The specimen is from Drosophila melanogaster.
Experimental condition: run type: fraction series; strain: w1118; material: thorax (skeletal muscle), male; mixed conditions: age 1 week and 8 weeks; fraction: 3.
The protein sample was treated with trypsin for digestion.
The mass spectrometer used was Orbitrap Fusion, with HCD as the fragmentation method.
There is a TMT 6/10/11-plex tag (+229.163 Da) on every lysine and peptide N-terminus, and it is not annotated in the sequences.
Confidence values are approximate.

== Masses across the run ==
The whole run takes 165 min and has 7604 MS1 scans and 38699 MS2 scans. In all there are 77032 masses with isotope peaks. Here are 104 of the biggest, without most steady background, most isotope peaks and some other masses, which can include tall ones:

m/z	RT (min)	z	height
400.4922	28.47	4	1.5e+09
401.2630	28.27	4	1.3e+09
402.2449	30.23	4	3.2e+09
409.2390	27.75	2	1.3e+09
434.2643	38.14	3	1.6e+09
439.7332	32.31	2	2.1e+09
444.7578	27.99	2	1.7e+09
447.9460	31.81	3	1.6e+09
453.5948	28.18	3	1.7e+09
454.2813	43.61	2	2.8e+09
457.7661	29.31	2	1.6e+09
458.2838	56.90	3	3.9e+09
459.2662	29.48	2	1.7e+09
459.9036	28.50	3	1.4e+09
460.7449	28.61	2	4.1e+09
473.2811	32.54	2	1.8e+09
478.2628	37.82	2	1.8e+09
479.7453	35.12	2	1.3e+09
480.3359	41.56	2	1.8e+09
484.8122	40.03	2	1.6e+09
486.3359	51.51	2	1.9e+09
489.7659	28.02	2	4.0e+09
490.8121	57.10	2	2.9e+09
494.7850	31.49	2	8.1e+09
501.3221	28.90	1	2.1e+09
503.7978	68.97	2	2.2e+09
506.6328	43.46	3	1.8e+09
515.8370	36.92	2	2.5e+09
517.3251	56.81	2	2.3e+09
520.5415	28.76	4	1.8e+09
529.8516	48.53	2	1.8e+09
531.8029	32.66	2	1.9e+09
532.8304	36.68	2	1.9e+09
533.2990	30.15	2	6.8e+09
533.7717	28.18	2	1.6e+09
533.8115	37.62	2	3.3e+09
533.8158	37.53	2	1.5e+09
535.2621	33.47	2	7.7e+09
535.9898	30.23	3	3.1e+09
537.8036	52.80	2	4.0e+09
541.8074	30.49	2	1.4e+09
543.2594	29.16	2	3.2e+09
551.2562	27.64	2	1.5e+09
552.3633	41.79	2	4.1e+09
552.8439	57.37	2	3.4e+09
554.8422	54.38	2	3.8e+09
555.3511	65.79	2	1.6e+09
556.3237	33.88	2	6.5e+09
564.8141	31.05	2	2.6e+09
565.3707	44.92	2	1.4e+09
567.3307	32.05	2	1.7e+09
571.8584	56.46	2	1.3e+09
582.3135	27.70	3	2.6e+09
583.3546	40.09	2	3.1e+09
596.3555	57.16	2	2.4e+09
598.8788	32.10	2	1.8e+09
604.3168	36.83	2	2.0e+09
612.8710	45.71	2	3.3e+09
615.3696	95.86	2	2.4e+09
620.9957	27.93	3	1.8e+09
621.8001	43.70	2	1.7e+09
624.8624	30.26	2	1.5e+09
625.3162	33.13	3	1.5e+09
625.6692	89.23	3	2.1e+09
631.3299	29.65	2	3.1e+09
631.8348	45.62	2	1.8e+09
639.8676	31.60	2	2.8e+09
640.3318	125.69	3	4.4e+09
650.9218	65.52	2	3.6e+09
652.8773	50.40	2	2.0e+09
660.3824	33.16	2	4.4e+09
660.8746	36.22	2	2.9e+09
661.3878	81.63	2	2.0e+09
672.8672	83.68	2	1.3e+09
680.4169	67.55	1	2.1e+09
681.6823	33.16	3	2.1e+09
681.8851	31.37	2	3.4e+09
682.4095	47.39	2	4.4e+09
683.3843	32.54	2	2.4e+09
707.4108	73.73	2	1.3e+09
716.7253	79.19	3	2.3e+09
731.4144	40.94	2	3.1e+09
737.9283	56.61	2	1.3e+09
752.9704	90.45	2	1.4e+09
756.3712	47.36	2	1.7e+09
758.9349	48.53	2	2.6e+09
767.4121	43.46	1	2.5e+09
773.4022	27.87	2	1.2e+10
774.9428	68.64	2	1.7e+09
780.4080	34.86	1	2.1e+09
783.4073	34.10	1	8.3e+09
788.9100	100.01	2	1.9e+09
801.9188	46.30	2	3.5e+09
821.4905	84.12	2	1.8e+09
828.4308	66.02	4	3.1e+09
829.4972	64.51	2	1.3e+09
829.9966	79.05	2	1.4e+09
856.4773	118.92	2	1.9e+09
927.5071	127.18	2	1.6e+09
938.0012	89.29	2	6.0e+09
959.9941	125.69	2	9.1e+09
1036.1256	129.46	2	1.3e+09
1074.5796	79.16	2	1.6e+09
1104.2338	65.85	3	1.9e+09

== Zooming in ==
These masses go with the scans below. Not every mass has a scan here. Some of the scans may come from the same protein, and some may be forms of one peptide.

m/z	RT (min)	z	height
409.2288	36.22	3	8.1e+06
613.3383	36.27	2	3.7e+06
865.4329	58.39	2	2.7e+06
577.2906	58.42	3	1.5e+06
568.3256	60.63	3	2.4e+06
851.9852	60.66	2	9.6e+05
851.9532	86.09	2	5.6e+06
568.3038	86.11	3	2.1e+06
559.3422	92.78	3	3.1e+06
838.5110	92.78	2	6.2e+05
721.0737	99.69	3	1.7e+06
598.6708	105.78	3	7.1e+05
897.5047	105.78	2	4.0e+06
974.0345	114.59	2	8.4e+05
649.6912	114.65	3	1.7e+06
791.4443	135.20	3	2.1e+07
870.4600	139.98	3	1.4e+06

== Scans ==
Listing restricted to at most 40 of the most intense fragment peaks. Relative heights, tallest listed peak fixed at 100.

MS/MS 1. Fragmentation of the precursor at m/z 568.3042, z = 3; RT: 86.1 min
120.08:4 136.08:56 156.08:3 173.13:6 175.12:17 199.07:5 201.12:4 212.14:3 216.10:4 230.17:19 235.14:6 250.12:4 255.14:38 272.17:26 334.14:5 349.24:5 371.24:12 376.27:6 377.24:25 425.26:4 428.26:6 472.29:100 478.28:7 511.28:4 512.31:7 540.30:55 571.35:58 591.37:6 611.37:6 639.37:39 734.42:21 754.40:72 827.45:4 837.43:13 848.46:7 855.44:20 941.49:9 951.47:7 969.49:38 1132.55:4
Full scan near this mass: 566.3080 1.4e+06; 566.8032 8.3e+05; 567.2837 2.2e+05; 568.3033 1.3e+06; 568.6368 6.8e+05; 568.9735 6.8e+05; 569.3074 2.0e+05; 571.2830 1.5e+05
Peptide call: FYVDTNYVTVPR [0.99]
Source protein: Brahma associated protein 55kD (Bap55, Q7K012)
Identified fragments: 120.08 -> immonium F, 136.08 -> immonium Y, 173.13 -> internal VT-CO, 175.12 -> y1, 201.12 -> internal VT, 216.10 -> internal TN, 230.17 -> intact tag, 255.14 -> y2-NH3, 272.17 -> y2, 349.24 -> a1, 371.24 -> y3, 377.24 -> b1, 472.29 -> y4, 512.31 -> a2, 540.30 -> b2, 571.35 -> y5, 611.37 -> a3, 639.37 -> b3, 734.42 -> y6, 754.40 -> b4, 827.45 -> a5, 837.43 -> b5-H2O, 848.46 -> y7, 855.44 -> b5, 941.49 -> a6, 951.47 -> b6-H2O, 969.49 -> b6, 1132.55 -> b7

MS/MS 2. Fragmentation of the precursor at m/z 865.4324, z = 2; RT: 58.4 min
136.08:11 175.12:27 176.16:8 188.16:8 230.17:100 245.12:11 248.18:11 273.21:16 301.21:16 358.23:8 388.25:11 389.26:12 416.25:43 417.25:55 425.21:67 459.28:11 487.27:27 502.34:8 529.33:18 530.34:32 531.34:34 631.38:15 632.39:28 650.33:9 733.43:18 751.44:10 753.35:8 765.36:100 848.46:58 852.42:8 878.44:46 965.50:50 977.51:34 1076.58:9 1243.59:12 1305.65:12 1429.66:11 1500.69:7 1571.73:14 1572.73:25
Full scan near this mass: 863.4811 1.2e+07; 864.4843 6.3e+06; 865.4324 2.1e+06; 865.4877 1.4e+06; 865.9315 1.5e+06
Peptide call: AGEYDIVVNDYSR [0.99]
Source protein: Exocyst complex component 2 (Sec5, Q9VQQ9)
Identified fragments: 136.08 -> immonium Y, 175.12 -> y1, 230.17 -> intact tag, 245.12 -> y2-NH3, 273.21 -> a1, 301.21 -> b1, 358.23 -> b2, 425.21 -> y3, 459.28 -> a3, 487.27 -> b3, 650.33 -> b4, 753.35 -> y6, 765.36 -> b5, 852.42 -> y7, 878.44 -> b6, 965.50 -> y8, 977.51 -> b7, 1076.58 -> b8, 1243.59 -> y10, 1305.65 -> b10, 1429.66 -> y12

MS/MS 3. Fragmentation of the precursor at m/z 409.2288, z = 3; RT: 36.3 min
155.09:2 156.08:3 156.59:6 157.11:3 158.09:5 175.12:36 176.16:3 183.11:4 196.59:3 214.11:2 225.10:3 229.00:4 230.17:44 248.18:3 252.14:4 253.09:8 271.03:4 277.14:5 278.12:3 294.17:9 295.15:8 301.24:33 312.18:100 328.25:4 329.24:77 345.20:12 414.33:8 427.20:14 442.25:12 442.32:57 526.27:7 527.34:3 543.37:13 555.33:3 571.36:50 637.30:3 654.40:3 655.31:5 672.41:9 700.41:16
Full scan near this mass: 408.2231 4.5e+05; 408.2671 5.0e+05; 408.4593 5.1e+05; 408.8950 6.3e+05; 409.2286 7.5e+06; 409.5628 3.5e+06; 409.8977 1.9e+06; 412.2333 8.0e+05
Peptide call: VLEEVDHR [0.99]
Source protein: Exocyst complex component 2 (Sec5, Q9VQQ9)
Identified fragments: 156.59 -> y2^2, 157.11 -> y1-H2O, 158.09 -> y1-NH3, 175.12 -> y1, 214.11 -> y3^2, 225.10 -> internal DH-CO, 230.17 -> intact tag, 253.09 -> internal DH, 294.17 -> y2-H2O, 295.15 -> y2-NH3, 301.24 -> a1, 312.18 -> y2, 329.24 -> b1, 414.33 -> a2, 427.20 -> y3, 442.32 -> b2, 526.27 -> y4, 543.37 -> a3, 571.36 -> b3, 637.30 -> y5-H2O, 655.31 -> y5, 672.41 -> a4, 700.41 -> b4

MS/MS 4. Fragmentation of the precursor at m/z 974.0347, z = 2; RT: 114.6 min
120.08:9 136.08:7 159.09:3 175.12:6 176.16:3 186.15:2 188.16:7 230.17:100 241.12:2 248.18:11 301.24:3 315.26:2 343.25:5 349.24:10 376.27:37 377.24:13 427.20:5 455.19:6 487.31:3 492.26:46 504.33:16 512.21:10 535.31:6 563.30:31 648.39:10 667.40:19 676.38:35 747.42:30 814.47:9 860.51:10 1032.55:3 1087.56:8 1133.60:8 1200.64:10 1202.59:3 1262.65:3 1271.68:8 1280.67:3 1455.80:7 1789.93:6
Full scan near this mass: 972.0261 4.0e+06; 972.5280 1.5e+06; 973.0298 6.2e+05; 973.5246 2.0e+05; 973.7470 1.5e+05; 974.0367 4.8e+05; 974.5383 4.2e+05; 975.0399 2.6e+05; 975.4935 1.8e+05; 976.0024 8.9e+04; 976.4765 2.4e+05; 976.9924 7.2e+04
Peptide call: FDALALDGTFYQK [0.99]
Source protein: Structural maintenance of chromosomes protein (SMC1, Q9VCD8)
Identified fragments: 120.08 -> immonium F, 136.08 -> immonium Y, 230.17 -> intact tag, 349.24 -> a1, 376.27 -> y1, 377.24 -> b1, 487.31 -> y2-NH3, 492.26 -> b2, 504.33 -> y2, 535.31 -> a3, 563.30 -> b3, 648.39 -> a4, 667.40 -> y3, 676.38 -> b4, 747.42 -> b5, 814.47 -> y4, 860.51 -> b6, 1032.55 -> b8, 1087.56 -> y7, 1133.60 -> b9, 1200.64 -> y8, 1262.65 -> b10-H2O, 1271.68 -> y9, 1280.67 -> b10, 1455.80 -> y11

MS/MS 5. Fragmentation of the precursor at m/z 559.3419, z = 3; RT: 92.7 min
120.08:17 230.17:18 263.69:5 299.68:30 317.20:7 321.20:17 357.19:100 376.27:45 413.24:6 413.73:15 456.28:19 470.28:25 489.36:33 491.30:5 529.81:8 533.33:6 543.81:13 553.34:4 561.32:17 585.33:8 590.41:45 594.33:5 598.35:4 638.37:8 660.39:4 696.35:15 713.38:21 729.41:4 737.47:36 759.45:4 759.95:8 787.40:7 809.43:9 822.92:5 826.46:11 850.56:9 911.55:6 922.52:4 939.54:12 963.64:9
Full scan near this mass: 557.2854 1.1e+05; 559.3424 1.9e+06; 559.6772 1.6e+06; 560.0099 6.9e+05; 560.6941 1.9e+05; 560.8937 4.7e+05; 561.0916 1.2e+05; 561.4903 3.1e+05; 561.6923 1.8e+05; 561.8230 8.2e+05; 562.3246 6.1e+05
Peptide call: RPDDILFTLK [0.99]
Source protein: Protein bark beetle (bark, M9NDE3)
Identified fragments: 120.08 -> immonium F, 230.17 -> intact tag, 299.68 -> b3^2, 357.19 -> b4^2, 376.27 -> y1, 413.73 -> b5^2, 470.28 -> b6^2, 489.36 -> y2, 543.81 -> b7^2, 553.34 -> parent-H2O^3, 585.33 -> b8-H2O^2, 590.41 -> y3, 594.33 -> b8^2, 598.35 -> b3, 696.35 -> b4-NH3, 713.38 -> b4, 737.47 -> y4, 809.43 -> b5-NH3, 826.46 -> b5, 850.56 -> y5, 911.55 -> a6, 922.52 -> b6-NH3, 939.54 -> b6, 963.64 -> y6

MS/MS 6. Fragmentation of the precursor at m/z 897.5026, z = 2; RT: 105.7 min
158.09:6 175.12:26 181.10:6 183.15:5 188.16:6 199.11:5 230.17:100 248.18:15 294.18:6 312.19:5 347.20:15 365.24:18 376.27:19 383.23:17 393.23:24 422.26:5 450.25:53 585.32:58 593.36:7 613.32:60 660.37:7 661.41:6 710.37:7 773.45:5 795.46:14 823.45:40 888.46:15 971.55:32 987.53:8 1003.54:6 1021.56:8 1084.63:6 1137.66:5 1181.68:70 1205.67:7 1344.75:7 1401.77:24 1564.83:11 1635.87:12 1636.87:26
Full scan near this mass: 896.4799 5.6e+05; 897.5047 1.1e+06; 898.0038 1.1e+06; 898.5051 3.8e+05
Peptide call: YGYPLPTLAIETAR [0.99]
Source protein: Exocyst complex component 2 (Sec5, Q9VQQ9)
Identified fragments: 158.09 -> y1-NH3, 175.12 -> y1, 181.10 -> internal PT-H2O, 199.11 -> internal PT, 230.17 -> intact tag, 294.18 -> internal LPT-H2O, 312.19 -> internal LPT, 347.20 -> y3, 365.24 -> a1, 383.23 -> internal PTLA, 393.23 -> b1, 422.26 -> a2, 450.25 -> b2, 585.32 -> a3, 593.36 -> internal PLPTLA, 613.32 -> b3, 660.37 -> y6, 710.37 -> b4, 773.45 -> y7, 795.46 -> a5, 823.45 -> b5, 971.55 -> y9, 1003.54 -> b7-H2O, 1021.56 -> b7, 1084.63 -> y10, 1181.68 -> y11, 1205.67 -> b9, 1344.75 -> y12, 1401.77 -> y13

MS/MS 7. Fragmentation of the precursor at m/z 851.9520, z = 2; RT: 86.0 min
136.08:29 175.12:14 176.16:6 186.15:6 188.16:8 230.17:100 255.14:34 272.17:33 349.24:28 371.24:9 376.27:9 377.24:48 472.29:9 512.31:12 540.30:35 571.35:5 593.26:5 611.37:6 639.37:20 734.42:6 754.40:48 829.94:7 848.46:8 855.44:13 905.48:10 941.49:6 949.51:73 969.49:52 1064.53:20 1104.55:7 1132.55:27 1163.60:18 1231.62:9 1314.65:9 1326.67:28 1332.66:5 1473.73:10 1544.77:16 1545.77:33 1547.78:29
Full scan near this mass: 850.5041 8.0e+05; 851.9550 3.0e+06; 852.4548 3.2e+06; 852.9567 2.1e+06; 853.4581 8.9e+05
The same neutral mass as scan 1, in a different charge state and at about the same time. Recurring here: that scan's b7, y1, y2, y3, y4, y5, y6 and y7.
Peptide call: FYVDTNYVTVPR [0.99]
Source protein: Brahma associated protein 55kD (Bap55, Q7K012)
Identified fragments: 136.08 -> immonium Y, 175.12 -> y1, 230.17 -> intact tag, 255.14 -> y2-NH3, 272.17 -> y2, 349.24 -> a1, 371.24 -> y3, 377.24 -> b1, 472.29 -> y4, 512.31 -> a2, 540.30 -> b2, 571.35 -> y5, 611.37 -> a3, 639.37 -> b3, 734.42 -> y6, 754.40 -> b4, 848.46 -> y7, 855.44 -> b5, 941.49 -> a6, 949.51 -> y8, 969.49 -> b6, 1064.53 -> y9, 1104.55 -> a7, 1132.55 -> b7, 1163.60 -> y10, 1231.62 -> b8, 1314.65 -> b9-H2O, 1326.67 -> y11, 1332.66 -> b9

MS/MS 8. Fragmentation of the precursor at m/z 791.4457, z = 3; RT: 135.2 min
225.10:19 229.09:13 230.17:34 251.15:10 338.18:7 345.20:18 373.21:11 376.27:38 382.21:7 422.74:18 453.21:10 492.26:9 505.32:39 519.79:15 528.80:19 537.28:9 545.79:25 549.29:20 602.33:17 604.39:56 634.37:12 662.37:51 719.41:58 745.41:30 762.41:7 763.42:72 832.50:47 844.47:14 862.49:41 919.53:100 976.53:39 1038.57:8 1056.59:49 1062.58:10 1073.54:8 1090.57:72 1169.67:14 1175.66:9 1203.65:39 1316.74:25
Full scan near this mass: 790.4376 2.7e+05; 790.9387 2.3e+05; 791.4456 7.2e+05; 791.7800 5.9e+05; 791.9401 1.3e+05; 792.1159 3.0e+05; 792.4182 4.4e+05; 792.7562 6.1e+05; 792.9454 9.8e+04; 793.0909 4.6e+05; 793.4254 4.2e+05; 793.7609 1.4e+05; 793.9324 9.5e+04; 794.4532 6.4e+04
Peptide call: DFGLTVNNLLHSIDVEK [0.99]
Source protein: Calcyclin-binding protein (Dmel\CG3226, Q9W3Y3)
Identified fragments: 225.10 -> internal HS, 229.09 -> internal NN, 230.17 -> intact tag, 251.15 -> internal LH, 338.18 -> internal LHS, 345.20 -> b1, 376.27 -> y1, 453.21 -> internal HSID, 492.26 -> b2, 505.32 -> y2, 519.79 -> y7-H2O^2, 528.80 -> y7^2, 549.29 -> b3, 604.39 -> y3, 634.37 -> a4, 662.37 -> b4, 719.41 -> y4, 745.41 -> b5-H2O, 763.42 -> b5, 832.50 -> y5, 844.47 -> b6-H2O, 862.49 -> b6, 919.53 -> y6, 976.53 -> b7, 1038.57 -> y7-H2O, 1056.59 -> y7, 1062.58 -> a8, 1073.54 -> b8-NH3, 1090.57 -> b8, 1169.67 -> y8, 1175.66 -> a9, 1203.65 -> b9, 1316.74 -> b10

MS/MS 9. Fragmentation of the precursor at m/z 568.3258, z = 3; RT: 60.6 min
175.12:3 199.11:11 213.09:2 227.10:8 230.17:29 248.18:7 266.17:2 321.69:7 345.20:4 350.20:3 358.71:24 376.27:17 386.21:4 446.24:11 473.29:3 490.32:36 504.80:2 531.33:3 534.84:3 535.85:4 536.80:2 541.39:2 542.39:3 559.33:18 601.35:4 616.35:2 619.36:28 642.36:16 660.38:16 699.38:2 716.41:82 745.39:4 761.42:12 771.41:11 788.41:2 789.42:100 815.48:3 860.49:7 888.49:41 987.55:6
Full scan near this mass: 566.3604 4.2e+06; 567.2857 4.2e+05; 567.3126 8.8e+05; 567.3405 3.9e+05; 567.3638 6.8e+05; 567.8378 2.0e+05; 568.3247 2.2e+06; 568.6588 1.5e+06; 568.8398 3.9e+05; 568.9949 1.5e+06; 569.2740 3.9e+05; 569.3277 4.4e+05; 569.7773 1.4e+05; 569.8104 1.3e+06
Peptide call: DTITEVVPENK [0.99]
Source protein: Uncharacterized protein, isoform A (Dmel\CG15155, Q9VJ99)
Identified fragments: 199.11 -> internal PE-CO, 227.10 -> internal PE, 230.17 -> intact tag, 345.20 -> b1, 350.20 -> y4-NH3^2, 358.71 -> y4^2, 376.27 -> y1, 446.24 -> b2, 473.29 -> y2-NH3, 490.32 -> y2, 531.33 -> a3, 559.33 -> b3, 601.35 -> y3-H2O, 619.36 -> y3, 642.36 -> b4-H2O, 660.38 -> b4, 699.38 -> y4-NH3, 716.41 -> y4, 761.42 -> a5, 771.41 -> b5-H2O, 789.42 -> b5, 815.48 -> y5, 860.49 -> a6, 888.49 -> b6, 987.55 -> b7

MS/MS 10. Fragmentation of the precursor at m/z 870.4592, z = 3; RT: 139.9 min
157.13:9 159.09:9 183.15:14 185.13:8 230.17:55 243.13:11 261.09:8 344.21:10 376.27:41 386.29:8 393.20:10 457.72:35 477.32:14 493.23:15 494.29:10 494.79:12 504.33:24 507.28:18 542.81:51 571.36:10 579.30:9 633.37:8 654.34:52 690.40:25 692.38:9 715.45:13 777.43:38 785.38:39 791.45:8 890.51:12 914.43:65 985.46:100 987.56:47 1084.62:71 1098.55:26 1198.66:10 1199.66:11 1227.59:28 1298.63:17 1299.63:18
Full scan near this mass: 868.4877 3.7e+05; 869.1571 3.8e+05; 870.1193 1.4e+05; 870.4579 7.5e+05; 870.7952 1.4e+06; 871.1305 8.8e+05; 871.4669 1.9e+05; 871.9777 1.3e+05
Peptide call: NYFMEALEAINPPLSGEQK [0.99]
Source protein: Exocyst complex component 2 (Sec5, Q9VQQ9)
Identified fragments: 157.13 -> internal AL-CO, 185.13 -> internal AL, 230.17 -> intact tag, 243.13 -> internal LE, 261.09 -> internal ME, 344.21 -> b1, 376.27 -> y1, 494.29 -> y7^2, 494.79 -> y7^2 M+1, 504.33 -> y2, 507.28 -> b2, 542.81 -> y8^2, 633.37 -> y3, 654.34 -> b3, 690.40 -> y4, 777.43 -> y5, 785.38 -> b4, 890.51 -> y6, 914.43 -> b5, 985.46 -> b6, 987.56 -> y7, 1084.62 -> y8, 1098.55 -> b7, 1198.66 -> y9, 1199.66 -> y9 M+1, 1227.59 -> b8, 1298.63 -> b9, 1299.63 -> b9 M+1

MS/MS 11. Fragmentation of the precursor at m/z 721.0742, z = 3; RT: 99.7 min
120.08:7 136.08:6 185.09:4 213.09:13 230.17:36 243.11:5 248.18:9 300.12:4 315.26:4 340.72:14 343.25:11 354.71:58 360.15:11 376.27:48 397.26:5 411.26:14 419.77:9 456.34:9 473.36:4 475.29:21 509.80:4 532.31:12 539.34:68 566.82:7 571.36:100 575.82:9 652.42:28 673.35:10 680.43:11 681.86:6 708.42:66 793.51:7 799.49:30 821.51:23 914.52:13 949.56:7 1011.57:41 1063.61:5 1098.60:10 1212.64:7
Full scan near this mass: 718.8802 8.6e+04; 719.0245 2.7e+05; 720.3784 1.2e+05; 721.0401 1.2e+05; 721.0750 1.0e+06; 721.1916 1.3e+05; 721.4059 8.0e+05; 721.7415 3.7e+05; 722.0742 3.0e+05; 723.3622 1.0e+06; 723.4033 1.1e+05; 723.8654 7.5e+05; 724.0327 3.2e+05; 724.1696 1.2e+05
Peptide call: LLDHLQNSPDFLYK [0.99]
Source protein: Probable ATP-dependent RNA helicase pitchoune (pit, Q9VD51)
Identified fragments: 120.08 -> immonium F, 136.08 -> immonium Y, 185.09 -> internal SP, 213.09 -> internal PD, 230.17 -> intact tag, 243.11 -> internal QN, 300.12 -> internal SPD, 315.26 -> a1, 343.25 -> b1, 354.71 -> b4^2, 360.15 -> internal PDF, 376.27 -> y1, 411.26 -> b5^2, 456.34 -> b2, 475.29 -> b6^2, 532.31 -> b7^2, 539.34 -> y2, 566.82 -> b8-H2O^2, 571.36 -> b3, 575.82 -> b8^2, 652.42 -> y3, 673.35 -> b10-NH3^2, 680.43 -> a4, 681.86 -> b10^2, 708.42 -> b4, 793.51 -> a5, 799.49 -> y4, 821.51 -> b5, 914.52 -> y5, 949.56 -> b6, 1011.57 -> y6, 1063.61 -> b7, 1098.60 -> y7, 1212.64 -> y8

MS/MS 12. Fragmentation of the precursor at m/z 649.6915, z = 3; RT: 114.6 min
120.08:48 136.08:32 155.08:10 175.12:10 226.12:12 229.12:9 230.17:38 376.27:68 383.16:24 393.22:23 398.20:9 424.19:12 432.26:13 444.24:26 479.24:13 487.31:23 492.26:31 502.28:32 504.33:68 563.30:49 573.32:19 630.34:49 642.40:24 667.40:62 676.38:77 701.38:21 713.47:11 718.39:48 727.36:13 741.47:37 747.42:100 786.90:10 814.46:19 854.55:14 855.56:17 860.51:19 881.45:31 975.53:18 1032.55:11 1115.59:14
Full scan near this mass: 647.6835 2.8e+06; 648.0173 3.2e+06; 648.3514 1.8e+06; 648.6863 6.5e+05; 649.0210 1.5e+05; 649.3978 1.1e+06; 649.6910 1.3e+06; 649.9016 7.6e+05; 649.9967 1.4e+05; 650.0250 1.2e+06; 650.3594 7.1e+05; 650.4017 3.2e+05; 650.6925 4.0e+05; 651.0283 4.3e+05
Same neutral mass as scan 4, at another charge and at about the same time. Shared peaks include scan 4's b4, b5, b6, b8, y1, y2, y3 and y4.
Peptide call: FDALALDGTFYQK [0.99]
Source protein: Structural maintenance of chromosomes protein (SMC1, Q9VCD8)
Identified fragments: 120.08 -> immonium F, 136.08 -> immonium Y, 229.12 -> internal LD, 230.17 -> intact tag, 376.27 -> y1, 487.31 -> y2-NH3, 492.26 -> b2, 504.33 -> y2, 563.30 -> b3, 667.40 -> y3, 676.38 -> b4, 747.42 -> b5, 814.46 -> y4, 860.51 -> b6, 975.53 -> b7, 1032.55 -> b8, 1115.59 -> b9-H2O

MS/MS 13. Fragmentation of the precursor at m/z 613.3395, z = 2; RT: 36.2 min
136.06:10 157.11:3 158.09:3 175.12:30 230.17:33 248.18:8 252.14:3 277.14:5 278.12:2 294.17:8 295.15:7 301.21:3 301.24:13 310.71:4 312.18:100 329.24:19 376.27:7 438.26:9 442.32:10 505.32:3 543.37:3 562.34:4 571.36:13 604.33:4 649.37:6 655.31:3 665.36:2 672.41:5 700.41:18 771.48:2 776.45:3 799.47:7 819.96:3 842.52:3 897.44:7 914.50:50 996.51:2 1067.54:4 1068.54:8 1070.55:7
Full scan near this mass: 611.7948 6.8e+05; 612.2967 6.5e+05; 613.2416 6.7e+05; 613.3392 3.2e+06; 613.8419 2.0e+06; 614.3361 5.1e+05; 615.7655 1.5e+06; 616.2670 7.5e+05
Same neutral mass as scan 3, at another charge and at about the same time. Shared peaks include that scan's b1, b2, b3, b4, y1, y2 and y5.
Peptide call: VLEEVDHR [0.99]
Source protein: Exocyst complex component 2 (Sec5, Q9VQQ9)
Identified fragments: 157.11 -> y1-H2O, 158.09 -> y1-NH3, 175.12 -> y1, 230.17 -> intact tag, 294.17 -> y2-H2O, 295.15 -> y2-NH3, 301.24 -> a1, 312.18 -> y2, 329.24 -> b1, 442.32 -> b2, 543.37 -> a3, 571.36 -> b3, 604.33 -> parent-H2O^2, 655.31 -> y5, 672.41 -> a4, 700.41 -> b4, 771.48 -> a5, 799.47 -> b5, 897.44 -> y7, 914.50 -> b6

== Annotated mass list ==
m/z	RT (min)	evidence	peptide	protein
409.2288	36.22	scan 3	VLEEVDHR	Sec5
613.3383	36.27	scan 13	VLEEVDHR	Sec5
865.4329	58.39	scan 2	AGEYDIVVNDYSR	Sec5
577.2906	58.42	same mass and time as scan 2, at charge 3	AGEYDIVVNDYSR	Sec5
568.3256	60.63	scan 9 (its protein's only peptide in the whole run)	DTITEVVPENK	Uncharacterized protein, isoform A (Q9VJ99) (rests on one peptide)
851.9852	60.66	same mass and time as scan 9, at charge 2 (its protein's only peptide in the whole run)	DTITEVVPENK	Uncharacterized protein, isoform A (Q9VJ99) (rests on one peptide)
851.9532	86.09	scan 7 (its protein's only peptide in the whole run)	FYVDTNYVTVPR	Bap55 (rests on one peptide)
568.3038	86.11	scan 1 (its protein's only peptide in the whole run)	FYVDTNYVTVPR	Bap55 (rests on one peptide)
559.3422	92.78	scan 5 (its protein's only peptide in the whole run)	RPDDILFTLK	bark (rests on one peptide)
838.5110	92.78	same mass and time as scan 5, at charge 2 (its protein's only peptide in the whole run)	RPDDILFTLK	bark (rests on one peptide)
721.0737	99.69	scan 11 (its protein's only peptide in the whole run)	LLDHLQNSPDFLYK	pit (rests on one peptide)
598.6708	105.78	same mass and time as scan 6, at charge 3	YGYPLPTLAIETAR	Sec5
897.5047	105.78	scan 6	YGYPLPTLAIETAR	Sec5
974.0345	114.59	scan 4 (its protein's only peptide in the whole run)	FDALALDGTFYQK	SMC1 (rests on one peptide)
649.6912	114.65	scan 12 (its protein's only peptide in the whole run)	FDALALDGTFYQK	SMC1 (rests on one peptide)
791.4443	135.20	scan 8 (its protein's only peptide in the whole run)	DFGLTVNNLLHSIDVEK	Calcyclin-binding protein (Q9W3Y3) (rests on one peptide)
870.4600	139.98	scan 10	NYFMEALEAINPPLSGEQK	Sec5

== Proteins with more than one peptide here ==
- Scans 2, 3, 6, 10 and 13: 4 peptides of Exocyst complex component 2 (Sec5, Q9VQQ9). These scans cover residues 290-302, 318-325, 711-724 and 850-868 of its 894 residues.